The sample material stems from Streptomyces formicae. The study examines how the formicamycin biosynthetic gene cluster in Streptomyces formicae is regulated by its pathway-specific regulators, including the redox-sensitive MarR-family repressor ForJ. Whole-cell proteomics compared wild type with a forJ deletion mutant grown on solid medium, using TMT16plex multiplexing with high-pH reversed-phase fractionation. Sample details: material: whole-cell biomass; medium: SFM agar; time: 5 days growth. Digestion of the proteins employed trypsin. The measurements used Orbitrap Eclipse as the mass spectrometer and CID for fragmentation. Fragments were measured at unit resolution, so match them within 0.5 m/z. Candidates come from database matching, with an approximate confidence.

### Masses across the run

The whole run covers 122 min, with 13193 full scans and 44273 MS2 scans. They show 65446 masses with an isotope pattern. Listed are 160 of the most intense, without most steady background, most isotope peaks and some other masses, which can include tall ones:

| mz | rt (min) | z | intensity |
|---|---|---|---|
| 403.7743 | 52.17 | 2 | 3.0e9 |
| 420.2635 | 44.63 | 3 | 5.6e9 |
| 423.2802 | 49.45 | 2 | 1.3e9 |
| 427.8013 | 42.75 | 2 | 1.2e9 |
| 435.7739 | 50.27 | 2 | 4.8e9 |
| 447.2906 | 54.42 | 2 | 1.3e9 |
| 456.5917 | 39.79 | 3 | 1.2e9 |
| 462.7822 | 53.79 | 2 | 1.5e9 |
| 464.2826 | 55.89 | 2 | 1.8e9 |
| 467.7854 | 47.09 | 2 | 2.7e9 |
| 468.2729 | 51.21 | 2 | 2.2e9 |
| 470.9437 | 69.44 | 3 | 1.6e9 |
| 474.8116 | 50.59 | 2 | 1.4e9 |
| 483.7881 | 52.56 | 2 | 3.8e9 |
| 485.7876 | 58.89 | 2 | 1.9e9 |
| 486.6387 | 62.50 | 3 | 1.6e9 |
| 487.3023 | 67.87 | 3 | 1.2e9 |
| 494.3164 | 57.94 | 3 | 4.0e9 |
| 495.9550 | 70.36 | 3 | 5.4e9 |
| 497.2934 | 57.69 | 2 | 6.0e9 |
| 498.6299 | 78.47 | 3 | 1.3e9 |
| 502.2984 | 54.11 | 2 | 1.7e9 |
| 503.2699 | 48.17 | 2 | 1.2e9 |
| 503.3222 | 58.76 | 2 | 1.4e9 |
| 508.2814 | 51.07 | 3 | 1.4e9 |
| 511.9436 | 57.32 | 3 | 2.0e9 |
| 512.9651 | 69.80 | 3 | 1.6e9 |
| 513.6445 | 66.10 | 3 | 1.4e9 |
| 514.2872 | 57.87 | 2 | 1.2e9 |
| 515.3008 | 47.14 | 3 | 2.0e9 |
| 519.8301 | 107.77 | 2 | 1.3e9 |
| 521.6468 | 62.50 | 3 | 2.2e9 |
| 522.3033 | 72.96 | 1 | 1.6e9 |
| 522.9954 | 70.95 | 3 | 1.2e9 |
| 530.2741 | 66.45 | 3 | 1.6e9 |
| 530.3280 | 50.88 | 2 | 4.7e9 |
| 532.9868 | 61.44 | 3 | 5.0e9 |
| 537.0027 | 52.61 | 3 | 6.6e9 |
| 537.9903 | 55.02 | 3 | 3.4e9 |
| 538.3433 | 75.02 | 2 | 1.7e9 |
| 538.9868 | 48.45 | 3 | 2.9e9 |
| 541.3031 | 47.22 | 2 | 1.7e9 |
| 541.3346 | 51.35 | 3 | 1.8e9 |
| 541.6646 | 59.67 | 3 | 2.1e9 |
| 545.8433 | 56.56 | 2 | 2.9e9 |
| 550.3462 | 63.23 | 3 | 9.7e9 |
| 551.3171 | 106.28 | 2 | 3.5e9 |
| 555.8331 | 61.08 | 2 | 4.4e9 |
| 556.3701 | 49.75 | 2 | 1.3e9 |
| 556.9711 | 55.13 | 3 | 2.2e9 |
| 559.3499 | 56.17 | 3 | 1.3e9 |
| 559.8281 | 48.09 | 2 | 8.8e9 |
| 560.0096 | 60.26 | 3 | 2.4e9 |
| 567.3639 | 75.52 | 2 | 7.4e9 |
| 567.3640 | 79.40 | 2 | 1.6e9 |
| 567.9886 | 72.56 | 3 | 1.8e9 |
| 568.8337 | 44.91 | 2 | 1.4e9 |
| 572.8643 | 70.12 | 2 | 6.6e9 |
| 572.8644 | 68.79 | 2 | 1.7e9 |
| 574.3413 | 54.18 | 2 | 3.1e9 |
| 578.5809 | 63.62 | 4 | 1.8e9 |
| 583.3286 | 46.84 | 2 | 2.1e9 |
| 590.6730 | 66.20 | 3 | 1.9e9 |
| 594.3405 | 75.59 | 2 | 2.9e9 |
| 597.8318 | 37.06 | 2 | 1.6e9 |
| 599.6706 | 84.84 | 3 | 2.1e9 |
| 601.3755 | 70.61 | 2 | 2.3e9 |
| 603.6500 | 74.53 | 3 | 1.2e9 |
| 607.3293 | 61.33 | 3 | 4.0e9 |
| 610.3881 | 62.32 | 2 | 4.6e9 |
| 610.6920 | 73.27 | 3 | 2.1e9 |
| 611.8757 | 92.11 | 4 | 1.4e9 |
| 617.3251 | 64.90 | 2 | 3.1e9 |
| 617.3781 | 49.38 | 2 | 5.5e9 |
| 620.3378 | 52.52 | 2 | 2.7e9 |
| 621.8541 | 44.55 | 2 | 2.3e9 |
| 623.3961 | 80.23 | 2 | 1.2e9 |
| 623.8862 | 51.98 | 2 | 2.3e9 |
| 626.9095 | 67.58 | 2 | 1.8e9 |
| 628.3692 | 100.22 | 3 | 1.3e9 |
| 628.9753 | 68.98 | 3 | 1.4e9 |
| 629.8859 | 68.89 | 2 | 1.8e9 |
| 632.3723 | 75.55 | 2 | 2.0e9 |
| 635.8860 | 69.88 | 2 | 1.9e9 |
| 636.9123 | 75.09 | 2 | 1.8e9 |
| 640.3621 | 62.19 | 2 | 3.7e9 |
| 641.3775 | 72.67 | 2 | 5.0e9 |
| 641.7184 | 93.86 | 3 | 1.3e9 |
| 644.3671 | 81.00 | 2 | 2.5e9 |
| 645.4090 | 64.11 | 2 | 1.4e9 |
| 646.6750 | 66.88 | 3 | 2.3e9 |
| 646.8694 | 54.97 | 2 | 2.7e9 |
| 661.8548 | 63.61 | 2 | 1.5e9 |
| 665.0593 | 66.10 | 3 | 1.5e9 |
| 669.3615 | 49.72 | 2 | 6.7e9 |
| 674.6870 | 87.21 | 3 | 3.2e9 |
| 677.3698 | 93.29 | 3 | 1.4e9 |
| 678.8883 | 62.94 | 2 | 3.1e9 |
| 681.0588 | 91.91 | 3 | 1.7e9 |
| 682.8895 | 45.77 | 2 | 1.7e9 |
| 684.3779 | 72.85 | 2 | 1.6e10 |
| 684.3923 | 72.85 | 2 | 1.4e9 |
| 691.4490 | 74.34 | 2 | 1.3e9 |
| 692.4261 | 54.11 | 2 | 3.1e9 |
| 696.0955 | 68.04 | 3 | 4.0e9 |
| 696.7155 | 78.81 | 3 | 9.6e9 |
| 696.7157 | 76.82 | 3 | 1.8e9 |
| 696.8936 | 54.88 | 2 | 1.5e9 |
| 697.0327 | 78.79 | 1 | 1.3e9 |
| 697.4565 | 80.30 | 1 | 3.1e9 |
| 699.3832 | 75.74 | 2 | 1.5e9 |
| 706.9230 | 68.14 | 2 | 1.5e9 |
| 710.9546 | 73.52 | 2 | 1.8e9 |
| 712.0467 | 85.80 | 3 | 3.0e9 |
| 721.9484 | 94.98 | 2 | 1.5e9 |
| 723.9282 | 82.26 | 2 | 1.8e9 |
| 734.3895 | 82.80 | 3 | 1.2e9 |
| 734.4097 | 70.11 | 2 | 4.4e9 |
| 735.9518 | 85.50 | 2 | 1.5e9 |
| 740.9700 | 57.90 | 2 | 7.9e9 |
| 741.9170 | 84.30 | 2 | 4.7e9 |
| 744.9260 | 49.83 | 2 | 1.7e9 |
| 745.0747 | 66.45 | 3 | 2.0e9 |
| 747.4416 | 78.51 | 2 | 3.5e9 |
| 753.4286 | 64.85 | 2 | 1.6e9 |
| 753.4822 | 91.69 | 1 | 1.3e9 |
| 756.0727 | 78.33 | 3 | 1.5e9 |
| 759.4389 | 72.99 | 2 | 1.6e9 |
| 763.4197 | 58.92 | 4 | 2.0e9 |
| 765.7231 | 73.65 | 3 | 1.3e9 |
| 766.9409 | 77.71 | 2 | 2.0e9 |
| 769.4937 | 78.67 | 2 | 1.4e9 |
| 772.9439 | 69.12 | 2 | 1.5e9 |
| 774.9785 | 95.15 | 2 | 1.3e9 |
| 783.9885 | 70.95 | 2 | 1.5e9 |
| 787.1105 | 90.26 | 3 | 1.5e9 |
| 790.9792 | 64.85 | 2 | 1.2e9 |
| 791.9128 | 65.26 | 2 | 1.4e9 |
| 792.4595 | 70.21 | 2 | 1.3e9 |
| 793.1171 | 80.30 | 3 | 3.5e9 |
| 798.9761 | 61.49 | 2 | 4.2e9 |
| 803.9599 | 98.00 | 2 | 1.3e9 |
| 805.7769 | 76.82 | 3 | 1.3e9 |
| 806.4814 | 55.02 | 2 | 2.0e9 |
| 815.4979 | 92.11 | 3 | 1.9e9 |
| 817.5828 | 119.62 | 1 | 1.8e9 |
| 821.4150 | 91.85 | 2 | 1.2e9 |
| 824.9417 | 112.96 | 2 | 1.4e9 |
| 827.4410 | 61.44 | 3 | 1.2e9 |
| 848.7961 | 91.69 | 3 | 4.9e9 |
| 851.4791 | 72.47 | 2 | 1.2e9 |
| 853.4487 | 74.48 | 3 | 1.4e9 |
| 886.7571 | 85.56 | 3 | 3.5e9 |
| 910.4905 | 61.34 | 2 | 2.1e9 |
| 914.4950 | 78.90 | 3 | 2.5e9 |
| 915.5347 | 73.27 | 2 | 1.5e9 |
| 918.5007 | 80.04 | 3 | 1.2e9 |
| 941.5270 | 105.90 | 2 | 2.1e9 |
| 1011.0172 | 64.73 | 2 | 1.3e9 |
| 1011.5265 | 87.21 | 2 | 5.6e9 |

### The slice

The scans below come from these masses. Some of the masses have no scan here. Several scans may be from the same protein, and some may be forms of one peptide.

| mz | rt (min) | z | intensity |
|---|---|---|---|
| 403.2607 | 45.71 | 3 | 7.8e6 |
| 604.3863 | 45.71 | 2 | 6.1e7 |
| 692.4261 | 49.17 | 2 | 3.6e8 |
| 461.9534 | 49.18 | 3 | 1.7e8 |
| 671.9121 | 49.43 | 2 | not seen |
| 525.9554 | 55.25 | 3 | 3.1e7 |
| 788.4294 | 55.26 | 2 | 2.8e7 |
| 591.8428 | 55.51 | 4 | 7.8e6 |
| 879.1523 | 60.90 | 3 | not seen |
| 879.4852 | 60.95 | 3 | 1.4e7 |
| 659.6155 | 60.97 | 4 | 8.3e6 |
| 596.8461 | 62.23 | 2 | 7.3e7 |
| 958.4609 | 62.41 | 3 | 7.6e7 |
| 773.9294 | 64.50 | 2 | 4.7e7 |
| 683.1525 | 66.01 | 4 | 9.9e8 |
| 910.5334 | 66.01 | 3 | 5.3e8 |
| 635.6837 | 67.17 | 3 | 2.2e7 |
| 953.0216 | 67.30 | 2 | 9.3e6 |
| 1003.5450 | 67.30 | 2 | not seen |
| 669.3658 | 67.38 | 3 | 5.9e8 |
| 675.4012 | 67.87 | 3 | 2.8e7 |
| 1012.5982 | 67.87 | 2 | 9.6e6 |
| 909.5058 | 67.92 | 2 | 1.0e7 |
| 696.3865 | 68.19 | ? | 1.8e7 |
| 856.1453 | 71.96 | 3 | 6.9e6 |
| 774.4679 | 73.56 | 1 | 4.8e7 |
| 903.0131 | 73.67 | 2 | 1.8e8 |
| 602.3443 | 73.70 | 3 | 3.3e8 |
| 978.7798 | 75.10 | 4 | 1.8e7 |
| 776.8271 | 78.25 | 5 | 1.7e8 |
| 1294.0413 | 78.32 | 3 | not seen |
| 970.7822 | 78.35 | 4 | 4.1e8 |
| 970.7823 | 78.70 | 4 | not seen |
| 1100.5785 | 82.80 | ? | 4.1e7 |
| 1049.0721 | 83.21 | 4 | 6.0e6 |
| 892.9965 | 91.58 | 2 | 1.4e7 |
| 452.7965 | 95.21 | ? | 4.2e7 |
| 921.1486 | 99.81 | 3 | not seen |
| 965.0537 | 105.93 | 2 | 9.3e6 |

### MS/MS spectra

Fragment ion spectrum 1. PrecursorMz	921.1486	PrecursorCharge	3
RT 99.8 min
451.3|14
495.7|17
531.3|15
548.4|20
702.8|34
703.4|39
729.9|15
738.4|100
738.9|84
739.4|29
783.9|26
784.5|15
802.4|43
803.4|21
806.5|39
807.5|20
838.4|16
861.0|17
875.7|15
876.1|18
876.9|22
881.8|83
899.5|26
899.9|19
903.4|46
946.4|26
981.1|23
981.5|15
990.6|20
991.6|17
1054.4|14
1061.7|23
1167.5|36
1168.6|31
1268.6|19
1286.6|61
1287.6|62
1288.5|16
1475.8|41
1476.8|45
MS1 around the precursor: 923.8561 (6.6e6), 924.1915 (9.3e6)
Matches:
* [TMTpro]-GILFAIAAGNDGAPGSVGSPGSADAALT - 60%
Fragment annotation:
531.3,b8^2
738.4,b13^2
784.5,y9-18
802.4,y9
803.4,y9 isotope
806.5,b5
807.5,b5 isotope
899.5,b17-18^2
946.4,y11
990.6,b7
1061.7,b8
1268.6,y15-18
1286.6,y15
1287.6,y15 isotope
1475.8,b13
1476.8,b13 isotope

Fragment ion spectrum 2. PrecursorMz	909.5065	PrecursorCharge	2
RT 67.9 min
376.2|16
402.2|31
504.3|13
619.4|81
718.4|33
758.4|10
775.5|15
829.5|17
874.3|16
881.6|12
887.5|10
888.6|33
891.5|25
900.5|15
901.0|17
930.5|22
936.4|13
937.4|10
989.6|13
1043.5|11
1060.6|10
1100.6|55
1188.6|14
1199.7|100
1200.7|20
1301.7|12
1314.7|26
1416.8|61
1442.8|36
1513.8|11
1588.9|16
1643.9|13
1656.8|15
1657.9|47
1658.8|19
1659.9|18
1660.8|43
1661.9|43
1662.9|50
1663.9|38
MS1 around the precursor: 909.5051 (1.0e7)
Matches:
* [TMTpro]-AQDVGLTAQLDQVR - 99%
Fragment annotation:
376.2,b1
402.2,y3
504.3,b2
619.4,b3
718.4,b4
758.4,y6 or b5-17
775.5,b5
829.5,y7
888.6,b6
900.5,parent-18^2
930.5,y8
989.6,b7
1043.5,y9 or b8-17
1060.6,b8
1100.6,y10
1188.6,b9
1199.7,y11
1200.7,y11 isotope
1301.7,b10
1314.7,y12
1416.8,b11
1442.8,y13
1643.9,b13

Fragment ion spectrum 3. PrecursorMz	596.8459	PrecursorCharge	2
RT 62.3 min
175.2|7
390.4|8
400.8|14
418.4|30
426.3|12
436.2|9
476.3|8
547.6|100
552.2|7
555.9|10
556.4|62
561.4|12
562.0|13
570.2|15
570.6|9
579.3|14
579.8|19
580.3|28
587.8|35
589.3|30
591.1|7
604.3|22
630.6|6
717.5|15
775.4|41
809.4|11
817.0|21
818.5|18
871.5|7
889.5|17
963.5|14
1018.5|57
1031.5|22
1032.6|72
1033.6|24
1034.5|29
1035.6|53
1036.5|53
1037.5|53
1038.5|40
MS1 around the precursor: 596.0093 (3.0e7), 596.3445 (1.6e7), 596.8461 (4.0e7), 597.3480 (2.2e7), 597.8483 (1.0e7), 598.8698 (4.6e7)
Matches:
* [TMTpro]-LGELTAER - 99%
Fragment annotation:
175.2,y1
390.4,a1
418.4,b1
476.3,y4
587.8,parent-18^2
589.3,y5
604.3,b3
717.5,b4
775.4,y7
818.5,b5
871.5,b6-18
889.5,b6
1018.5,b7

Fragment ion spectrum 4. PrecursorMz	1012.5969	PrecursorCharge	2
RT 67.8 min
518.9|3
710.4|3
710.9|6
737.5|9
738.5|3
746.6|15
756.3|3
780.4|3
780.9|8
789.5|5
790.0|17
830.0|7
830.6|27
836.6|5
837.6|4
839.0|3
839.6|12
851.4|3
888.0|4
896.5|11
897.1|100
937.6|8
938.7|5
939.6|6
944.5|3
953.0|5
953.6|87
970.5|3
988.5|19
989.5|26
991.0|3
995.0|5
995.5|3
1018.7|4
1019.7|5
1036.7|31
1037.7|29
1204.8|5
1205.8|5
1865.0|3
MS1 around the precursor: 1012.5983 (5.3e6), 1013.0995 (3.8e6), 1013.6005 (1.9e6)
Matches:
* [TMTpro]-K[TMTpro]VTVPAGGTASVDLT - 99%
Fragment annotation:
737.5,b1
738.5,b1 isotope
780.9,b11-17^2 or b11-18^2
789.5,b11^2
836.6,b2
837.6,b2 isotope
839.0,b12^2
896.5,b13^2
937.6,b3
938.7,b3 isotope
970.5,y11-18
988.5,y11
1018.7,b4-18
1019.7,b4-17
1036.7,b4
1204.8,b6

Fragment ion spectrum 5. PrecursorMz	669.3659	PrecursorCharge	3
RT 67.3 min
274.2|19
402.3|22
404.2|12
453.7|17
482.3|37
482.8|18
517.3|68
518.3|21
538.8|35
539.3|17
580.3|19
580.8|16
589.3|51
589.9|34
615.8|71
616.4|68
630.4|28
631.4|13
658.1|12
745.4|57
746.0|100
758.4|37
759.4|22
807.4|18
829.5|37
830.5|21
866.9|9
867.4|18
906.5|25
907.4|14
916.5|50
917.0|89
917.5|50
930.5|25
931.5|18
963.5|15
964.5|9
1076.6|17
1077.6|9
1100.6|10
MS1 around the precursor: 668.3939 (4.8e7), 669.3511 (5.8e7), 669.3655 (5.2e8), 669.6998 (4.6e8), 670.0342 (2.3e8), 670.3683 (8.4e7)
Against scan 2, the neutral mass is about 188.08 Da heavier. Recurring here: scan 2's y3, y7, y8 and y10. Shifted by that mass: scan 2's b3 to 807.4 (b5 here), b4 to 906.5 (b6 here), b5 to 963.5 (b7 here), b6 to 1076.6 (b8 here).
Matches:
* [TMTpro]-TSAQDVGLTAQLDQVR - 99%
Fragment annotation:
274.2,y2
402.3,y3
404.2,b5^2
517.3,y4
518.3,y4 isotope
538.8,b8^2
589.3,b9^2
615.8,b10-18^2
630.4,y5
631.4,y5 isotope
658.1,y12^2
745.4,b12^2
758.4,y6
759.4,y6 isotope
807.4,b5
829.5,y7
830.5,y7 isotope
867.4,b14^2
906.5,b6
907.4,b6 isotope
917.0,b15^2
930.5,y8
931.5,y8 isotope
963.5,b7
964.5,b7 isotope
1076.6,b8
1077.6,b8 isotope
1100.6,y10

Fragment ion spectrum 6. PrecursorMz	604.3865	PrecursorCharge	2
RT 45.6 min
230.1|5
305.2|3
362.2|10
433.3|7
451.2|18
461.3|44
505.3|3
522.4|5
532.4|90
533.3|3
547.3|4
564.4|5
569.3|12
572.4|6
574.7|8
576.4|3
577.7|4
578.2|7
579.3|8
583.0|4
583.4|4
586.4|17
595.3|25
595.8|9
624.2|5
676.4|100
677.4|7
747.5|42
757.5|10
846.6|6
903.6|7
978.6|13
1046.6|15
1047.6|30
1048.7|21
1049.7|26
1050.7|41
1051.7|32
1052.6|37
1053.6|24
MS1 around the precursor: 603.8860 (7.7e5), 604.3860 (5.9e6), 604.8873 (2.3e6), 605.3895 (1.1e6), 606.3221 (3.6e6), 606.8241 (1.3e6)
Matches:
* [TMTpro]-GVAPGAK[TMTpro] - 99%
Fragment annotation:
362.2,b1
451.2,y1
461.3,b2
505.3,y2-17
522.4,y2
532.4,b3
533.3,b3 isotope
579.3,y3
595.3,parent-18^2
676.4,y4
677.4,y4 isotope
747.5,y5
757.5,b6
846.6,y6

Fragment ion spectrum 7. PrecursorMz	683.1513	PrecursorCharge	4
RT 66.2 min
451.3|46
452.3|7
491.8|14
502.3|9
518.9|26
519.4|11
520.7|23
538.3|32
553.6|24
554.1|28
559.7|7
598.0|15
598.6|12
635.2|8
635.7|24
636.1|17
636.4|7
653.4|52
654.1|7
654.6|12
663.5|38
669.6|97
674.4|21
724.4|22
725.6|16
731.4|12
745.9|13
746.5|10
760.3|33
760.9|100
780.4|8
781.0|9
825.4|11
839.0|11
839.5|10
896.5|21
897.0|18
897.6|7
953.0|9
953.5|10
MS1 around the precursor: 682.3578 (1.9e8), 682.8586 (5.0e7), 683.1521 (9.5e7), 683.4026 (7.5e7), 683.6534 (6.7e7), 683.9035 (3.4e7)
Matches:
* [TMTpro]-K[TMTpro]VTVPAGGTASVDLTADSK[TMTpro] - 99%
Fragment annotation:
451.3,y1
452.3,y1 isotope
518.9,b4^2
538.3,y2
653.4,y3
724.4,y4
745.9,b10^2
780.4,b11-18^2
825.4,y5
896.5,b13^2
953.5,b14^2

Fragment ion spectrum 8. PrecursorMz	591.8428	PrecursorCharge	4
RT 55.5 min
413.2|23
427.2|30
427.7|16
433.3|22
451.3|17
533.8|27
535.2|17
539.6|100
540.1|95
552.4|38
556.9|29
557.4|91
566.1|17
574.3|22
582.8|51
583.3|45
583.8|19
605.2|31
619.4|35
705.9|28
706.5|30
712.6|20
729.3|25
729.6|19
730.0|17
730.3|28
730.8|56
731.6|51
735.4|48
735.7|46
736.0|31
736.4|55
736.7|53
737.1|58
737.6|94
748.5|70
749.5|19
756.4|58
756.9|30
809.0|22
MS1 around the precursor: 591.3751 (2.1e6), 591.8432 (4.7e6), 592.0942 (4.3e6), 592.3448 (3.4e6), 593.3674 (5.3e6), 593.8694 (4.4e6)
Matches:
* [TMTpro]-QWPHTDDK[TMTpro]PVTK[TMTpro] - 99%
Fragment annotation:
433.3,b1
451.3,y1
535.2,b6^2 or y2-17
552.4,y2
582.8,y10^3
619.4,b2
705.9,y7^2
748.5,y4
749.5,y4 isotope
756.4,y8^2
809.0,b8^2

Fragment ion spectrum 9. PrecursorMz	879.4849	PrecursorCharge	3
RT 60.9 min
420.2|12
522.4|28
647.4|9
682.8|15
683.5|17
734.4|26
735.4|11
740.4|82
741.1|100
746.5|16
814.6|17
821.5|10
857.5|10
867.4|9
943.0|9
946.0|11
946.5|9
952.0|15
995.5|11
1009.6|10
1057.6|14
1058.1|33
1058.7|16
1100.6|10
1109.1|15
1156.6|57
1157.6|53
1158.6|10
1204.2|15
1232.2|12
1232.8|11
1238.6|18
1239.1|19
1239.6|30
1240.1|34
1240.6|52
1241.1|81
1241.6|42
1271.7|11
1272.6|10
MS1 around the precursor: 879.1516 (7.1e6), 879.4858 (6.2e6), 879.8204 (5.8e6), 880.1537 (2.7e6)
Matches:
* [TMTpro]-DQVVGEK[TMTpro]N[Deamidated]FSTSPDAK[TMTpro] picked at isotope +1 - 90%
Fragment annotation:
420.2,b1
522.4,y2
647.4,b3
682.8,b7^2
734.4,y4
735.4,y4 isotope
740.4,b8^2
746.5,b4
821.5,y5
857.5,b10^2
946.0,y12^2
952.0,b12^2
995.5,y13^2
1009.6,y7
1057.6,b14^2
1156.6,y8
1157.6,y8 isotope
1271.7,y9
1272.6,y9 isotope

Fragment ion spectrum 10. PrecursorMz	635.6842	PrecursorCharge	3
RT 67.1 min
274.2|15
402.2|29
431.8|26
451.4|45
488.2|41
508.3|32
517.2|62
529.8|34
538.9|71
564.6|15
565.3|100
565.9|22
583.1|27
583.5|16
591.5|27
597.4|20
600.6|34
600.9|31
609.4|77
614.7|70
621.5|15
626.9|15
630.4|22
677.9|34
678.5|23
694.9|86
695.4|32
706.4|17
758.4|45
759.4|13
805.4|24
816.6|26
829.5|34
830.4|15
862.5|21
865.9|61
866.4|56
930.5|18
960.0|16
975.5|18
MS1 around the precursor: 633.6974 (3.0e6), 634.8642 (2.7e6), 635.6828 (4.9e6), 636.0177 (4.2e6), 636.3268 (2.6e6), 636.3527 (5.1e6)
Against scan 2, the neutral mass is about 87.03 Da heavier. Recurring here: scan 2's y3, y7 and y8. Moved by the same mass: that scan's b3 to 706.4 (b4 here), b4 to 805.4 (b5 here), b5 to 862.5 (b6 here), b6 to 975.5 (b7 here).
Matches:
* [TMTpro]-SAQDVGLTAQLDQVR - 99%
Fragment annotation:
274.2,y2
402.2,y3
431.8,b6^2
488.2,b7^2
517.2,y4
529.8,b8-18^2
538.9,b8^2
565.3,b9-18^2
591.5,b3 or y11-18^2
600.6,y11^2
630.4,y5
694.9,b11^2
706.4,b4
758.4,y6
759.4,y6 isotope
805.4,b5
816.6,b13^2
829.5,y7
830.4,y7 isotope
862.5,b6
865.9,b14^2
930.5,y8
975.5,b7

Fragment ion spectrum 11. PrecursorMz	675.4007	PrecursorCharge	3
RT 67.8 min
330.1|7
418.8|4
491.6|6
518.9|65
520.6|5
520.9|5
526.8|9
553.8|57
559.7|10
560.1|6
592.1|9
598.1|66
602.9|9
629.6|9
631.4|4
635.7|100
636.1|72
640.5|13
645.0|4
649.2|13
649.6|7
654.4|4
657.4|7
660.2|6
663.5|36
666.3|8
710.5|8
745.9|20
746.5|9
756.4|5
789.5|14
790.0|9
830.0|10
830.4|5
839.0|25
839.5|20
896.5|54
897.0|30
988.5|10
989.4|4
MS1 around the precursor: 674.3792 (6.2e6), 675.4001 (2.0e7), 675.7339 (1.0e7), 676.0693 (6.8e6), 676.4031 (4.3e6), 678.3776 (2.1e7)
Same neutral mass as scan 4, in a different charge state and at about the same time. Shared peaks include that scan's b11^2, b12^2, b13^2 and y11.
Matches:
* [TMTpro]-K[TMTpro]VTVPAGGTASVDLT - 99%
Fragment annotation:
330.1,y3-18
418.8,b2^2
518.9,b4^2
602.9,b6^2
631.4,b7^2
660.2,b8^2
710.5,b9^2
745.9,b10^2
789.5,b11^2
830.0,b12-18^2
839.0,b12^2
896.5,b13^2
988.5,y11
989.4,y11 isotope

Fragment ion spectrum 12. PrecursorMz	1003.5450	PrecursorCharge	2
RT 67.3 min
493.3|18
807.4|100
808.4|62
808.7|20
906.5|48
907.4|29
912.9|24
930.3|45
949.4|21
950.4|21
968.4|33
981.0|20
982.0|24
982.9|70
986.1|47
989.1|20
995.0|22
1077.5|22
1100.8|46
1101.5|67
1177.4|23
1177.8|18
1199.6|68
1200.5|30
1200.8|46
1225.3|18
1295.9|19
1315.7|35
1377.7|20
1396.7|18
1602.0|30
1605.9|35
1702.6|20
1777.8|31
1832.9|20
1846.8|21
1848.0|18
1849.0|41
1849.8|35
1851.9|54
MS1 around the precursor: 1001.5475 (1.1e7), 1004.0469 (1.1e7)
Same neutral mass as scan 5, at another charge and at about the same time. Shared peaks include scan 5's b5, b6, y8 and y10.
Matches:
* [TMTpro]-TSAQDVGLTAQLDQVR - 90%
Fragment annotation:
493.3,b2
807.4,b5
808.4,b5 isotope
906.5,b6
907.4,b6 isotope
930.3,y8
1100.8,y10
1177.4,b9
1199.6,y11
1200.5,y11 isotope

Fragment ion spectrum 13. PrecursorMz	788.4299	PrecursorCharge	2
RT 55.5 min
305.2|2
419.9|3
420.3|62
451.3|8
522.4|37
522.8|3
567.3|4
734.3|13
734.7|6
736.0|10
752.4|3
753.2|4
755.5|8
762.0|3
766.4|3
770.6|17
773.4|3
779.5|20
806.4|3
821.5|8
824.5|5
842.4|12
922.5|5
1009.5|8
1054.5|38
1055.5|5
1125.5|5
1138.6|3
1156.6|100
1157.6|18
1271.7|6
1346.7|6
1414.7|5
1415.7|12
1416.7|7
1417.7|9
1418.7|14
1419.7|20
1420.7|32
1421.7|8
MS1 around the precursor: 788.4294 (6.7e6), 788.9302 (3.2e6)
Matches:
* [TMTpro]-N[Deamidated]FSTSPDAK[TMTpro] - 99%
Fragment annotation:
420.3,b1
451.3,y1
522.4,y2
567.3,b2
734.3,y4
755.5,b4
779.5,parent-18^2
821.5,y5
824.5,b5-18
842.4,b5
1009.5,y7
1054.5,b7
1055.5,b7 isotope
1125.5,b8
1138.6,y8-18
1156.6,y8
1157.6,y8 isotope

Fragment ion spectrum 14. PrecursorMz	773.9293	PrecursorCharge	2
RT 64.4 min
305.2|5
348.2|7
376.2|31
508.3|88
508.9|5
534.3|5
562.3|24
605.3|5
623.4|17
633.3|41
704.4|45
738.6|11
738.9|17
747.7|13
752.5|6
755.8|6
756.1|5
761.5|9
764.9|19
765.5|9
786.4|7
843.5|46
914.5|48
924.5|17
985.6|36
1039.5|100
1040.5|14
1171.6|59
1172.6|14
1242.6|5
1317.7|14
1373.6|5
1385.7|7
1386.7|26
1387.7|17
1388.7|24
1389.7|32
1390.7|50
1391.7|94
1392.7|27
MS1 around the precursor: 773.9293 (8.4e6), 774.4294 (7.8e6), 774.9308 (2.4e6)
Matches:
* [TMTpro]-AWAAGYDGK[TMTpro] - 99%
Fragment annotation:
348.2,a1
376.2,b1
508.3,y2
534.3,a2
562.3,b2
623.4,y3
633.3,b3
704.4,b4
761.5,b5
764.9,parent-18^2
786.4,y4
843.5,y5
914.5,y6
924.5,b6
985.6,y7
1039.5,b7
1040.5,b7 isotope
1171.6,y8
1172.6,y8 isotope

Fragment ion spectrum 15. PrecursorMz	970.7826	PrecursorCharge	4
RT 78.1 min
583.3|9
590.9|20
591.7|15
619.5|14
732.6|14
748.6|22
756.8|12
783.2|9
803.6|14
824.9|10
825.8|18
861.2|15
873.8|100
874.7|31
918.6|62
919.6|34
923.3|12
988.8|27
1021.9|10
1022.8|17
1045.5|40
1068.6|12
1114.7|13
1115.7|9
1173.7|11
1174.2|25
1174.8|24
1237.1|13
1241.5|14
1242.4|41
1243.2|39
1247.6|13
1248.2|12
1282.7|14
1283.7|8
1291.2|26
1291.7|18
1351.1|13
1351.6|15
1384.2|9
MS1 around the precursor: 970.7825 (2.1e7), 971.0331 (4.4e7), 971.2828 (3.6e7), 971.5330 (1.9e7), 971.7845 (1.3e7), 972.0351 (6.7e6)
Matches:
* [TMTpro]-QSVIADPVSVSFGTQQWPHTDDK[TMTpro]PVTK[TMTpro] - 99%
Fragment annotation:
619.5,b3
732.6,b4
748.6,y4
756.8,y8^2
783.2,y15^3
803.6,b5
861.2,y17^3
873.8,y10^2
918.6,b6
919.6,b6 isotope
1114.7,b8
1115.7,b8 isotope
1173.7,y15^2
1247.6,y16^2
1351.1,b22^2
1384.2,y19^2

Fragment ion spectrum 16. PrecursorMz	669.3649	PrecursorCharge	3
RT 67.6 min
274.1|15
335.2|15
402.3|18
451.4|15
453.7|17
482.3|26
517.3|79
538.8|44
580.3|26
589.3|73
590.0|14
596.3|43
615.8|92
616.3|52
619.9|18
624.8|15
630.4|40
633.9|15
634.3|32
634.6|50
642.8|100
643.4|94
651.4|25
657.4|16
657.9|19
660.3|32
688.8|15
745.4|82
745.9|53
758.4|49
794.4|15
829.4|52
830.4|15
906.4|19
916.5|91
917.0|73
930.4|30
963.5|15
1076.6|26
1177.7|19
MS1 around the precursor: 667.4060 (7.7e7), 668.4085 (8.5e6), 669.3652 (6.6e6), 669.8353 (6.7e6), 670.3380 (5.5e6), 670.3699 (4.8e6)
The same neutral mass as scan 12, at another charge and at about the same time. Shared peaks include that scan's b6, b9 and y8.
Matches:
* [TMTpro]-TSAQDVGLTAQLDQVR - 99%
Fragment annotation:
274.1,y2
402.3,y3
453.7,b6^2
482.3,b7^2
517.3,y4
538.8,b8^2
580.3,b9-18^2
589.3,b9^2
615.8,b10-18^2
624.8,b10^2
630.4,y5
657.9,y12^2
688.8,b11^2
745.4,b12^2
758.4,y6
794.4,b13-18^2 or b13-17^2
829.4,y7
830.4,y7 isotope
906.4,b6
916.5,b15^2
930.4,y8
963.5,b7
1076.6,b8
1177.7,b9

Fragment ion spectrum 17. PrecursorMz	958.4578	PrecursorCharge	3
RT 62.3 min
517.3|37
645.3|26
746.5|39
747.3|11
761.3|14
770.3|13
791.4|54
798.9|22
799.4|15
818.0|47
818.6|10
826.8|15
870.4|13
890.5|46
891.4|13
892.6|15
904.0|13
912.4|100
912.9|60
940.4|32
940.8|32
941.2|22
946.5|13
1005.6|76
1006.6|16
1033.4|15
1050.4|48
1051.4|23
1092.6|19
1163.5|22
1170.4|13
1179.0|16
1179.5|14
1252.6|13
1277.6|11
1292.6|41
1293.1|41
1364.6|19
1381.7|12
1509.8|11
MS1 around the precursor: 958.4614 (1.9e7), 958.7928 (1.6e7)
Matches:
* [TMTpro]-GTNTITLSC[Carbamidomethyl]EQSNLC[Carbamidomethyl]GSTGANIDR - 99%
Fragment annotation:
517.3,y4
645.3,y6
746.5,y7
747.3,y7 isotope
791.4,b5
798.9,b12^2
890.5,y9
892.6,b6
912.4,b14^2
1005.6,b7
1006.6,b7 isotope
1050.4,y10
1051.4,y10 isotope
1092.6,b8
1163.5,y11
1179.0,b20^2
1252.6,b9
1277.6,y12
1293.1,b22^2
1364.6,y13
1381.7,b10
1509.8,b11

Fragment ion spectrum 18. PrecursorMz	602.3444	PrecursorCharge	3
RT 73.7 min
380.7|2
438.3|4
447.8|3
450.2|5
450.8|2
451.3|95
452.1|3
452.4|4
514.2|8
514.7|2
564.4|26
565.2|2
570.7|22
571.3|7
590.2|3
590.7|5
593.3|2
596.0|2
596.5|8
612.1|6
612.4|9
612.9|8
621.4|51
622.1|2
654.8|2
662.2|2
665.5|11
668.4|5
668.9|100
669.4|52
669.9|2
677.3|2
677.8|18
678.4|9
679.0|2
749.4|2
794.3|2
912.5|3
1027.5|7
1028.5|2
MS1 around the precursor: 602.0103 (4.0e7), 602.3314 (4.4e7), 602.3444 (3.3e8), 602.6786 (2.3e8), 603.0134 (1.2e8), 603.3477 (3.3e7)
Matches:
* [TMTpro]-EVESYDLTLK[TMTpro] - 99%
Fragment annotation:
438.3,y5-18^2
451.3,y1
452.1,y1 isotope
514.2,b6^2
564.4,y2
570.7,b7^2
596.5,parent-18^3
612.4,b8-18^2
621.4,b8^2
662.2,b3
665.5,y3
668.9,b9-18^2
677.8,b9^2
749.4,b4
912.5,b5
1027.5,b6
1028.5,b6 isotope

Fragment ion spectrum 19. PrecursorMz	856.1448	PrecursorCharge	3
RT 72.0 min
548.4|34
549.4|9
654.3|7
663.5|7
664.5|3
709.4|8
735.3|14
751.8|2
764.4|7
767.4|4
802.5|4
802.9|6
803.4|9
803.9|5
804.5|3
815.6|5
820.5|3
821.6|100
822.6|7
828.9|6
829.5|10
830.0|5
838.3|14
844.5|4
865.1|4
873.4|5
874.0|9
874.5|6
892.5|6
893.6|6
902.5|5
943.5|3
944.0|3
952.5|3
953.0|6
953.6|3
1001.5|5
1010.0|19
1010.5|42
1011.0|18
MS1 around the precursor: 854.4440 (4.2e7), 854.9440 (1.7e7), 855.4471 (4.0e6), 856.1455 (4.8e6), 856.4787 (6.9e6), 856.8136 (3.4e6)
Matches:
* NLGK[TMTpro]DEVTLDLTAAGTDPK[TMTpro] - 90%
Fragment annotation:
548.4,y2
549.4,y2 isotope
663.5,y3
664.5,y3 isotope
764.4,y4
802.5,b12^2
803.4,y13^2 or y5-18
821.6,y5
822.6,y5 isotope
838.3,b13^2
874.0,b14^2
874.5,y6-18
892.5,y6
1010.5,b17^2

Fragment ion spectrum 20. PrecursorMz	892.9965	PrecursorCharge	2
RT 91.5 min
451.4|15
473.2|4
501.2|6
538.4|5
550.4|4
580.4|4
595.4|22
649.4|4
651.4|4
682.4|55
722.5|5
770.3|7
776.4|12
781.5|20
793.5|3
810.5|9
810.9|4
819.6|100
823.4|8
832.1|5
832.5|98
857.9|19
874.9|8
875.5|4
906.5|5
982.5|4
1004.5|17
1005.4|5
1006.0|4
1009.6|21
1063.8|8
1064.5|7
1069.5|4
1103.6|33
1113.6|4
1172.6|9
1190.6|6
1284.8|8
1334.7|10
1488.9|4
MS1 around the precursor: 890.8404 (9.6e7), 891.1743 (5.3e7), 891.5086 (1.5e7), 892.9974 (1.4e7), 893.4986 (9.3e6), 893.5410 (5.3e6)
Matches:
* [TMTpro]-IAGMEWAAAEK[TMTpro] - 80%
Fragment annotation:
451.4,y1
580.4,y2
649.4,a4
651.4,y3
722.5,y4
776.4,y5-17
793.5,y5
1334.7,b10

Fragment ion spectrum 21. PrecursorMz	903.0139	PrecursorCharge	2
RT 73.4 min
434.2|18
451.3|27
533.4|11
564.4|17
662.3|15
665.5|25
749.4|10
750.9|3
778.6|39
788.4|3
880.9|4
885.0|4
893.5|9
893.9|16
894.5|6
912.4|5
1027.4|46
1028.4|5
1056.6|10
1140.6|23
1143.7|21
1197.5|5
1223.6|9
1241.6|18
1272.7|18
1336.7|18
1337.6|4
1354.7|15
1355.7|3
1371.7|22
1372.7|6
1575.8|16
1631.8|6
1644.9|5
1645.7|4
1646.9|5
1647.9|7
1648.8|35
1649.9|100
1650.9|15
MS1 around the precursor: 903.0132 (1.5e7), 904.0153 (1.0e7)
Same neutral mass as scan 18, in a different charge state and at about the same time. The peaks in common include that scan's b3, b4, b5, b6, y1, y2 and y3.
Matches:
* [TMTpro]-EVESYDLTLK[TMTpro] - 99%
Fragment annotation:
434.2,b1
451.3,y1
533.4,b2
564.4,y2
662.3,b3
665.5,y3
749.4,b4
778.6,y4
893.5,y5
893.9,parent-18^2
912.4,b5
1027.4,b6
1028.4,b6 isotope
1056.6,y6
1140.6,b7
1143.7,y7
1223.6,b8-18
1241.6,b8
1272.7,y8
1336.7,b9-18
1337.6,b9-18 isotope
1354.7,b9
1355.7,b9 isotope
1371.7,y9
1372.7,y9 isotope

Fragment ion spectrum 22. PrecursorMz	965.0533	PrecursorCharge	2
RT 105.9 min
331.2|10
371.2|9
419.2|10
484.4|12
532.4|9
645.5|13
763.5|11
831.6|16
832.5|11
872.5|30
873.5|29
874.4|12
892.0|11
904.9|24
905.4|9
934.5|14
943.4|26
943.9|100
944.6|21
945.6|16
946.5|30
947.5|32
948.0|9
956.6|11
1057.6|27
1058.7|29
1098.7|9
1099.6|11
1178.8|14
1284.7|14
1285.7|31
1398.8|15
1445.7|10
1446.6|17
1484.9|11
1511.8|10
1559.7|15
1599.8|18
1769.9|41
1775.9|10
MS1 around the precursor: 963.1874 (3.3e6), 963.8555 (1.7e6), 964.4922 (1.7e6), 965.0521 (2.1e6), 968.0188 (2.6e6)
Matches:
* [TMTpro]-NLLGELLPTLDDVGR - 99%
Fragment annotation:
331.2,y3
419.2,b1
484.4,y9-18^2
532.4,b2
645.5,b3
831.6,b5
832.5,b5 isotope
872.5,y8
944.6,b6
945.6,b6 isotope
1057.6,b7
1098.7,y10
1284.7,y12

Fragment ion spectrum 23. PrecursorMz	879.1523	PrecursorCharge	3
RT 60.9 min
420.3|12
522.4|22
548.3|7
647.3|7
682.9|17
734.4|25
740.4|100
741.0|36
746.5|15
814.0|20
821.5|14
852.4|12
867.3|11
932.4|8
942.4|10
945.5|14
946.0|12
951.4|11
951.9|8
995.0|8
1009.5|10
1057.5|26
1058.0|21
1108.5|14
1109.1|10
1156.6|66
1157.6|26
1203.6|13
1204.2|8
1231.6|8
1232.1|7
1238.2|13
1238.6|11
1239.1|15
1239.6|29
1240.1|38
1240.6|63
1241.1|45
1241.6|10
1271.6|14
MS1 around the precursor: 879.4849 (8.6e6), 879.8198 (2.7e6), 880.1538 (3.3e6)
Against scan 13, this peptide measures about 1059.59 Da heavier. Recurring here: scan 13's y2, y4, y5, y7 and y8.
Matches:
* [TMTpro]-DQVVGEK[TMTpro]N[Deamidated]FSTSPDAK[TMTpro] - 99%
Fragment annotation:
420.3,b1
522.4,y2
548.3,b2
647.3,b3
682.9,b7^2
734.4,y4
740.4,b8^2
746.5,b4
814.0,b9^2
821.5,y5
852.4,y10^2
932.4,b6
942.4,b12-18^2
945.5,y12^2
951.4,b12^2
995.0,y13^2
1009.5,y7
1057.5,b14^2
1108.5,y15^2
1156.6,y8
1157.6,y8 isotope
1271.6,y9

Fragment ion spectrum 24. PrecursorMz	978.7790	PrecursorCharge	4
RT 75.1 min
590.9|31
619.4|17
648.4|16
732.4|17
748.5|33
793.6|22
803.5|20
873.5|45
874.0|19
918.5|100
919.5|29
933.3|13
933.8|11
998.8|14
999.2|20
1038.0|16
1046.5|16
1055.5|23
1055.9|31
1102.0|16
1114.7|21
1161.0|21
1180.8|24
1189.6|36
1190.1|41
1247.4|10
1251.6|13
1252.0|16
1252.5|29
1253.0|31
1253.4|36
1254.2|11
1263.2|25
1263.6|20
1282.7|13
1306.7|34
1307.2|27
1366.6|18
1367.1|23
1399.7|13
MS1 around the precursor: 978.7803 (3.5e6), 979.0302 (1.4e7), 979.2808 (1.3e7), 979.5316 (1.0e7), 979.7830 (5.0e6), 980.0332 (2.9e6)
Compared with scan 15, the neutral mass is about 31.99 Da heavier. Recurring here: scan 15's b3, b4, b5, b6, b8, y4 and y10^2. Moved by the same mass, divided by the ion's charge: that scan's b22^2 to 1367.1, y15^2 to 1190.1, y15^3 to 793.6, y16^2 to 1263.2, y19^2 to 1399.7.
Matches:
* [TMTpro]-QSVIADPVSVSFGTQQW[Dioxidation]PHTDDK[TMTpro]PVTK[TMTpro] - 85%
Fragment annotation:
590.9,y5^2
619.4,b3
648.4,y6^2
732.4,b4
748.5,y4
793.6,y15^3
803.5,b5
873.5,y10^2
918.5,b6
919.5,b6 isotope
933.8,y19^3
999.2,y21^3
1055.9,b23^3
1114.7,b8
1161.0,y14^2 or y26^3
1180.8,y5
1190.1,y15^2
1252.0,b20^2
1263.2,y16^2
1282.7,b10-18
1306.7,y17^2
1367.1,b22^2
1399.7,y19^2

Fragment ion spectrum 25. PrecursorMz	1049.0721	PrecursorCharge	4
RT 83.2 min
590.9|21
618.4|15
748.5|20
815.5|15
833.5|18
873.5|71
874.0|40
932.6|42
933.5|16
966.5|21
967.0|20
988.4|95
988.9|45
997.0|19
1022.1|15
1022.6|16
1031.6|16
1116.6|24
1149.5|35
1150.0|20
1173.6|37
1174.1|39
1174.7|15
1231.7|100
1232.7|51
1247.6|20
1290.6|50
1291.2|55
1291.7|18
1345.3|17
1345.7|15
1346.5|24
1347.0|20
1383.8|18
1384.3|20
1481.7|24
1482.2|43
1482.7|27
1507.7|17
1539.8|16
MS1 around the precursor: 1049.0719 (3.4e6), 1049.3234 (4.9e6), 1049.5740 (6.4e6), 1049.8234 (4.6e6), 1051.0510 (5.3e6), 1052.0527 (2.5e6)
Compared with scan 15, the neutral mass is about 313.16 Da heavier. Recurring here: that scan's y4, y10^2, y15^2 and y16^2. Shifted by that mass, divided by the ion's charge: that scan's b3 to 932.6 (b6 here), b5 to 1116.6 (b8 here), b6 to 1231.7 (b9 here), b22^2 to 1507.7 (b25^2 here).
Matches:
* [TMTpro]-AIEQSVIADPVSVSFGTQQWPHTDDK[TMTpro]PVTK[TMTpro] - 90%
Fragment annotation:
590.9,y5^2
618.4,b3
748.5,y4
815.5,b5-18
833.5,b5
873.5,y10^2
932.6,b6
933.5,b6 isotope
966.5,y11^2
988.4,y21^3
1116.6,b8
1149.5,b26^3
1174.1,y15^2
1231.7,b9
1232.7,b9 isotope
1247.6,y16^2
1291.2,y17^2
1482.2,y21^2
1507.7,b25^2
1539.8,y22^2

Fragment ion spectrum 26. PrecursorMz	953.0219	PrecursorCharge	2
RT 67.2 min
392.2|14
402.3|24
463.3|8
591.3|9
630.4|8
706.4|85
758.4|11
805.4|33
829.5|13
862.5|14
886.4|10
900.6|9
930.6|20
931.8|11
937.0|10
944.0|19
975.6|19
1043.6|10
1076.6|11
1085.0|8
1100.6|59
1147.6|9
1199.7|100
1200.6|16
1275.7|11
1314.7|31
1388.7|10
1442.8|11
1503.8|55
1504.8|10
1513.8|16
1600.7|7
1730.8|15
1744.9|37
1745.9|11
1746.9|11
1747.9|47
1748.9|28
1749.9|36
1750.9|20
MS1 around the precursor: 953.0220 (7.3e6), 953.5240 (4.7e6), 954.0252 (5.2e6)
The same neutral mass as scan 10, at another charge and at about the same time. Shared peaks include scan 10's b5, b6, b7, y3, y5, y6, y7 and y8.
Matches:
* [TMTpro]-SAQDVGLTAQLDQVR - 99%
Fragment annotation:
392.2,b1
402.3,y3
463.3,b2
591.3,b3
630.4,y5
706.4,b4
758.4,y6
805.4,b5
829.5,y7
862.5,b6
930.6,y8
931.8,y8 isotope
944.0,parent-18^2
975.6,b7
1043.6,y9
1076.6,b8
1100.6,y10
1147.6,b9
1199.7,y11
1200.6,y11 isotope
1275.7,b10
1314.7,y12
1388.7,b11
1442.8,y13
1503.8,b12
1504.8,b12 isotope
1513.8,y14
1730.8,b14

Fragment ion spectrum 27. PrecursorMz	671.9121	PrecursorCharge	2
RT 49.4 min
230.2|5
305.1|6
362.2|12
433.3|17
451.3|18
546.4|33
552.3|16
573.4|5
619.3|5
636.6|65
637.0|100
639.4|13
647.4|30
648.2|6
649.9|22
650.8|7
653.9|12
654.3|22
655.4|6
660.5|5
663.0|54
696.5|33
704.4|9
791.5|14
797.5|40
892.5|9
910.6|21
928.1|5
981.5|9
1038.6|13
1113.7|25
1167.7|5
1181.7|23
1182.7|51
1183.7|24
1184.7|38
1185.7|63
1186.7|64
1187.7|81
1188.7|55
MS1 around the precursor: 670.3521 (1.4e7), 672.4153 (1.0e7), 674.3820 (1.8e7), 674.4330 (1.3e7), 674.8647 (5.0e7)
Matches:
* [TMTpro]-GALTGSTK[TMTpro] - 99%
Fragment annotation:
362.2,b1
433.3,b2
451.3,y1
546.4,b3
552.3,y2
639.4,y3
647.4,b4
648.2,b4 isotope
663.0,parent-18^2
696.5,y4
704.4,b5
791.5,b6
797.5,y5
892.5,b7
910.6,y6
981.5,y7

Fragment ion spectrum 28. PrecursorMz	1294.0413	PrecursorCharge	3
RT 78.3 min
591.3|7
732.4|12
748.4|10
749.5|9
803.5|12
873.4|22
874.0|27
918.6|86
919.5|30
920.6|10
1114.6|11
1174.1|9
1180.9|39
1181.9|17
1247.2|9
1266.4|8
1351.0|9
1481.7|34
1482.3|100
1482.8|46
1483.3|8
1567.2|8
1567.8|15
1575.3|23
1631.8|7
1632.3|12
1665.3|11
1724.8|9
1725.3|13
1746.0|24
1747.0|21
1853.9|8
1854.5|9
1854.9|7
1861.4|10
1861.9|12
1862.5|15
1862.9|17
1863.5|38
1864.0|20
The same neutral mass as scan 15, at another charge and at about the same time. Recurring here: scan 15's b5, b6, b8, b22^2, y4, y10^2, y15^2 and y16^2.
Matches:
* [TMTpro]-QSVIADPVSVSFGTQQWPHTDDK[TMTpro]PVTK[TMTpro] - 90%
Fragment annotation:
591.3,a3
732.4,b4
748.4,y4
803.5,b5
873.4,y10^2
918.6,b6
919.5,b6 isotope
1114.6,b8
1174.1,y15^2
1180.9,y5
1181.9,y5 isotope
1247.2,y16^2
1351.0,b22^2
1481.7,y21^2
1567.2,b23^2
1575.3,y23^2
1665.3,b25^2
1724.8,y26^2
1746.0,y10
1747.0,y10 isotope

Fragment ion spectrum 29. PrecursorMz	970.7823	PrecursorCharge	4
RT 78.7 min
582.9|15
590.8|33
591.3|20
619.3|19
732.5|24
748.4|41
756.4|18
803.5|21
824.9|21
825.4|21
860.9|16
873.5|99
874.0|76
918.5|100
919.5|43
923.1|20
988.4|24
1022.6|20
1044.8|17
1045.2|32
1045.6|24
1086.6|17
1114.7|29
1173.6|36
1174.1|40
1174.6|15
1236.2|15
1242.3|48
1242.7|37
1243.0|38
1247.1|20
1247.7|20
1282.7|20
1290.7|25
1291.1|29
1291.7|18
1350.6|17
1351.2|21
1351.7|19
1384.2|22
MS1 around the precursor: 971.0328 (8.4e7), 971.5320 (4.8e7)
Same precursor as scan 15. Recurring here: scan 15's b8, y4, y8^2, y10^2, y15^2, y16^2, y17^3 and y19^2.
Matches:
* [TMTpro]-QSVIADPVSVSFGTQQWPHTDDK[TMTpro]PVTK[TMTpro] - 99%
Fragment annotation:
590.8,y5^2
619.3,b3
732.5,b4
748.4,y4
756.4,y8^2
803.5,b5
824.9,y9^2
860.9,y17^3
873.5,y10^2
918.5,b6
919.5,b6 isotope
923.1,y19^3
988.4,y21^3
1045.2,b23^3
1114.7,b8
1174.1,y15^2
1247.7,y16^2
1291.1,y17^2
1350.6,b22^2
1384.2,y19^2

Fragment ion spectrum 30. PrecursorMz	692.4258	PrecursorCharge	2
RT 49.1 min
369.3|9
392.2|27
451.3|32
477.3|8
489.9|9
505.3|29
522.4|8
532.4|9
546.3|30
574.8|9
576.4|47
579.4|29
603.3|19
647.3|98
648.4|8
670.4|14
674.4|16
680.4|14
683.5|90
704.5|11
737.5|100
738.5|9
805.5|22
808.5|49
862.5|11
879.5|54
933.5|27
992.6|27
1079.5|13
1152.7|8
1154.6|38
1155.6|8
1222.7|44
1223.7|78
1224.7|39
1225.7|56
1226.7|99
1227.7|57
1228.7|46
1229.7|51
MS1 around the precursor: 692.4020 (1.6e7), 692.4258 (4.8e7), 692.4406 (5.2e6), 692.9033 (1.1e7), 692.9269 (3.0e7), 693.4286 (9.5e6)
Matches:
* [TMTpro]-SIAAGTGAK[TMTpro] - 99%
Fragment annotation:
369.3,y5^2
392.2,b1
451.3,y1
477.3,a2
505.3,b2
522.4,y2
576.4,b3
579.4,y3
647.3,b4
648.4,b4 isotope
680.4,y4
683.5,parent-18^2
704.5,b5
737.5,y5
738.5,y5 isotope
805.5,b6
808.5,y6
862.5,b7
879.5,y7
933.5,b8
992.6,y8

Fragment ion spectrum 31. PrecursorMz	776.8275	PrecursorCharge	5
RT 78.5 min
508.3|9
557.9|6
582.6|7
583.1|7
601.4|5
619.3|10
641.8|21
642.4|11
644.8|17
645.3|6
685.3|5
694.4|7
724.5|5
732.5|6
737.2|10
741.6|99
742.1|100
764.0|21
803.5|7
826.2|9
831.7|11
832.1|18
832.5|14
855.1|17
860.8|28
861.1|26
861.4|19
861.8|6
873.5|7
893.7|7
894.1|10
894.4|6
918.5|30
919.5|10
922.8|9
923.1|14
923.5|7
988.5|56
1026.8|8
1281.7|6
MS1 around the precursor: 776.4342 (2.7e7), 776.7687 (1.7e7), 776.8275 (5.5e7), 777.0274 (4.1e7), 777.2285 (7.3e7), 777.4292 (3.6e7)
The same neutral mass as scan 15, at another charge and at about the same time. Shared peaks include scan 15's b3, b4, b5, b6, y10^2 and y17^3.
Matches:
* [TMTpro]-QSVIADPVSVSFGTQQWPHTDDK[TMTpro]PVTK[TMTpro] - 90%
Fragment annotation:
508.3,b7^2
619.3,b3
732.5,b4
764.0,y14^3
803.5,b5
832.1,y16^3
861.1,y17^3
873.5,y10^2
894.1,y18^3
918.5,b6
919.5,b6 isotope
923.1,y19^3
988.5,y21^3
1026.8,y22^3
1281.7,y17-18^2

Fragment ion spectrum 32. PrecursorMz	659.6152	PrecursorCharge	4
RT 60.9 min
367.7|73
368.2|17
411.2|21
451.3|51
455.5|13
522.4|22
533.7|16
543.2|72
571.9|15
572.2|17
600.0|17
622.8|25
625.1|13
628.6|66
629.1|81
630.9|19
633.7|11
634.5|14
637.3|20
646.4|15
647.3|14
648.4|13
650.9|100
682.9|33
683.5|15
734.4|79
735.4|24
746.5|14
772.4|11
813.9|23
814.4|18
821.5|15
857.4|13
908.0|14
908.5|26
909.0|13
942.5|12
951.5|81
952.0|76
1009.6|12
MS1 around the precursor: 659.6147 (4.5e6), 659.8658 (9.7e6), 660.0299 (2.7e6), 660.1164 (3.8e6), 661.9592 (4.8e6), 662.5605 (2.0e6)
Same neutral mass as scan 23, at another charge and at about the same time. Shared peaks include that scan's b4, b7^2, b9^2, b12^2, y2, y4, y5 and y7.
Matches:
* [TMTpro]-DQVVGEK[TMTpro]N[Deamidated]FSTSPDAK[TMTpro] - 85%
Fragment annotation:
367.7,y4^2
451.3,y1
522.4,y2
630.9,y12^3
637.3,y3
682.9,b7^2
734.4,y4
735.4,y4 isotope
746.5,b4
813.9,b9^2
821.5,y5
857.4,b10^2
908.0,b11^2 or y11-18^2
942.5,b12-18^2
951.5,b12^2
1009.6,y7

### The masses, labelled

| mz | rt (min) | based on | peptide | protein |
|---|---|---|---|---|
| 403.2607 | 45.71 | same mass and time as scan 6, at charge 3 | [TMTpro]-GVAPGAK[TMTpro] | Peptidase S8/S53 domain-containing protein (A0A291QEW0) |
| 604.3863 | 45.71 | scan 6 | [TMTpro]-GVAPGAK[TMTpro] | Peptidase S8/S53 domain-containing protein (A0A291QEW0) |
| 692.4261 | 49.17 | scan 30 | [TMTpro]-SIAAGTGAK[TMTpro] | Peptidase S8/S53 domain-containing protein (A0A291QEW0) |
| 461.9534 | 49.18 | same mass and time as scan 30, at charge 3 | [TMTpro]-SIAAGTGAK[TMTpro] | Peptidase S8/S53 domain-containing protein (A0A291QEW0) |
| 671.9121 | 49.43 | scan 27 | [TMTpro]-GALTGSTK[TMTpro] | Peptidase S8/S53 domain-containing protein (A0A291QEW0) |
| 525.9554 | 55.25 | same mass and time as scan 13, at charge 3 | [TMTpro]-N[Deamidated]FSTSPDAK[TMTpro] | Peptidase S8/S53 domain-containing protein (A0A291QEW0) |
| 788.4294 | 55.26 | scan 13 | [TMTpro]-N[Deamidated]FSTSPDAK[TMTpro] | Peptidase S8/S53 domain-containing protein (A0A291QEW0) |
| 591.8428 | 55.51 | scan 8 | [TMTpro]-QWPHTDDK[TMTpro]PVTK[TMTpro] | Peptidase S8/S53 domain-containing protein (A0A291QEW0) |
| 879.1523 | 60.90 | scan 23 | [TMTpro]-DQVVGEK[TMTpro]N[Deamidated]FSTSPDAK[TMTpro] | Peptidase S8/S53 domain-containing protein (A0A291QEW0) |
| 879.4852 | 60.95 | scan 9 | [TMTpro]-DQVVGEK[TMTpro]N[Deamidated]FSTSPDAK[TMTpro] picked at isotope +1 | Peptidase S8/S53 domain-containing protein (A0A291QEW0) |
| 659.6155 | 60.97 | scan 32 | [TMTpro]-DQVVGEK[TMTpro]N[Deamidated]FSTSPDAK[TMTpro] | Peptidase S8/S53 domain-containing protein (A0A291QEW0) |
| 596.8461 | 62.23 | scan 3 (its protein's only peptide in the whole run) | [TMTpro]-LGELTAER | DNA repair protein RecN (A0A291Q588) (rests on one peptide) |
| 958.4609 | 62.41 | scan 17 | [TMTpro]-GTNTITLSC[Carbamidomethyl]EQSNLC[Carbamidomethyl]GSTGANIDR | Dimeric protein (A0A291QAI4) |
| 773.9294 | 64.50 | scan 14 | [TMTpro]-AWAAGYDGK[TMTpro] | Peptidase S8/S53 domain-containing protein (A0A291QEW0) |
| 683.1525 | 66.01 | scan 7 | [TMTpro]-K[TMTpro]VTVPAGGTASVDLTADSK[TMTpro] | Peptidase S8/S53 domain-containing protein (A0A291QEW0) |
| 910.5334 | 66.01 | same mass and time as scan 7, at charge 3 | [TMTpro]-K[TMTpro]VTVPAGGTASVDLTADSK[TMTpro] | Peptidase S8/S53 domain-containing protein (A0A291QEW0) |
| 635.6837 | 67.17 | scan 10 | [TMTpro]-SAQDVGLTAQLDQVR | grpE |
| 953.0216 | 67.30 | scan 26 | [TMTpro]-SAQDVGLTAQLDQVR | grpE |
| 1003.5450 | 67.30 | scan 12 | [TMTpro]-TSAQDVGLTAQLDQVR | grpE |
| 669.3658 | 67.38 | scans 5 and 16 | [TMTpro]-TSAQDVGLTAQLDQVR | grpE |
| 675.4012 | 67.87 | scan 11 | [TMTpro]-K[TMTpro]VTVPAGGTASVDLT | Peptidase S8/S53 domain-containing protein (A0A291QEW0) |
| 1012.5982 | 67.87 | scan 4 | [TMTpro]-K[TMTpro]VTVPAGGTASVDLT | Peptidase S8/S53 domain-containing protein (A0A291QEW0) |
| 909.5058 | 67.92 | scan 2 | [TMTpro]-AQDVGLTAQLDQVR | grpE |
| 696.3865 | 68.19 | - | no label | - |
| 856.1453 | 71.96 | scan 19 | NLGK[TMTpro]DEVTLDLTAAGTDPK[TMTpro] | Peptidase S8/S53 domain-containing protein (A0A291QEW0) |
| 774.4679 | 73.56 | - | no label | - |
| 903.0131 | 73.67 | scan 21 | [TMTpro]-EVESYDLTLK[TMTpro] | Peptidase S8/S53 domain-containing protein (A0A291QEW0) |
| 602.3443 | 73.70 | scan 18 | [TMTpro]-EVESYDLTLK[TMTpro] | Peptidase S8/S53 domain-containing protein (A0A291QEW0) |
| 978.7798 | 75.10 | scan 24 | [TMTpro]-QSVIADPVSVSFGTQQW[Dioxidation]PHTDDK[TMTpro]PVTK[TMTpro] | Peptidase S8/S53 domain-containing protein (A0A291QEW0) |
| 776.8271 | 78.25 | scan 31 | [TMTpro]-QSVIADPVSVSFGTQQWPHTDDK[TMTpro]PVTK[TMTpro] | Peptidase S8/S53 domain-containing protein (A0A291QEW0) |
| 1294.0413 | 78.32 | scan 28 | [TMTpro]-QSVIADPVSVSFGTQQWPHTDDK[TMTpro]PVTK[TMTpro] | Peptidase S8/S53 domain-containing protein (A0A291QEW0) |
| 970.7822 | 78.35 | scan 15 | [TMTpro]-QSVIADPVSVSFGTQQWPHTDDK[TMTpro]PVTK[TMTpro] | Peptidase S8/S53 domain-containing protein (A0A291QEW0) |
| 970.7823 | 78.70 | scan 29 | [TMTpro]-QSVIADPVSVSFGTQQWPHTDDK[TMTpro]PVTK[TMTpro] | Peptidase S8/S53 domain-containing protein (A0A291QEW0) |
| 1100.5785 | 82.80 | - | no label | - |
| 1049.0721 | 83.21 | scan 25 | [TMTpro]-AIEQSVIADPVSVSFGTQQWPHTDDK[TMTpro]PVTK[TMTpro] | a variant or close relative of Peptidase S8/S53 domain-containing protein (A0A291QEW0) |
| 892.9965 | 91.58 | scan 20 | [TMTpro]-IAGMEWAAAEK[TMTpro] (uncertain) | Peptidase S8/S53 domain-containing protein (A0A291QEW0), if the peptide is right |
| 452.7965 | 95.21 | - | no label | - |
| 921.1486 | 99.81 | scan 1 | [TMTpro]-GILFAIAAGNDGAPGSVGSPGSADAALT (uncertain) | Peptidase S8/S53 domain-containing protein (A0A291QEW0), if the peptide is right |
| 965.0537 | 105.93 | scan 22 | [TMTpro]-NLLGELLPTLDDVGR | grpE |

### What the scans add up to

- Scans 2, 5, 10, 12, 16, 22 and 26: 4 peptides of Protein GrpE (grpE, A0A291QC18). These scans cover residues 51-66 and 104-118 of its 233 residues.
- Scans 4, 6, 7, 8, 9, 11, 13, 14, 15, 18, 19, 21, 23, 24, 25, 27, 28, 29, 30, 31 and 32: 13 peptides of Peptidase S8/S53 domain-containing protein (KY5_5080, A0A291QEW0) or of its close relatives. Scans 1 and 20 may belong here too.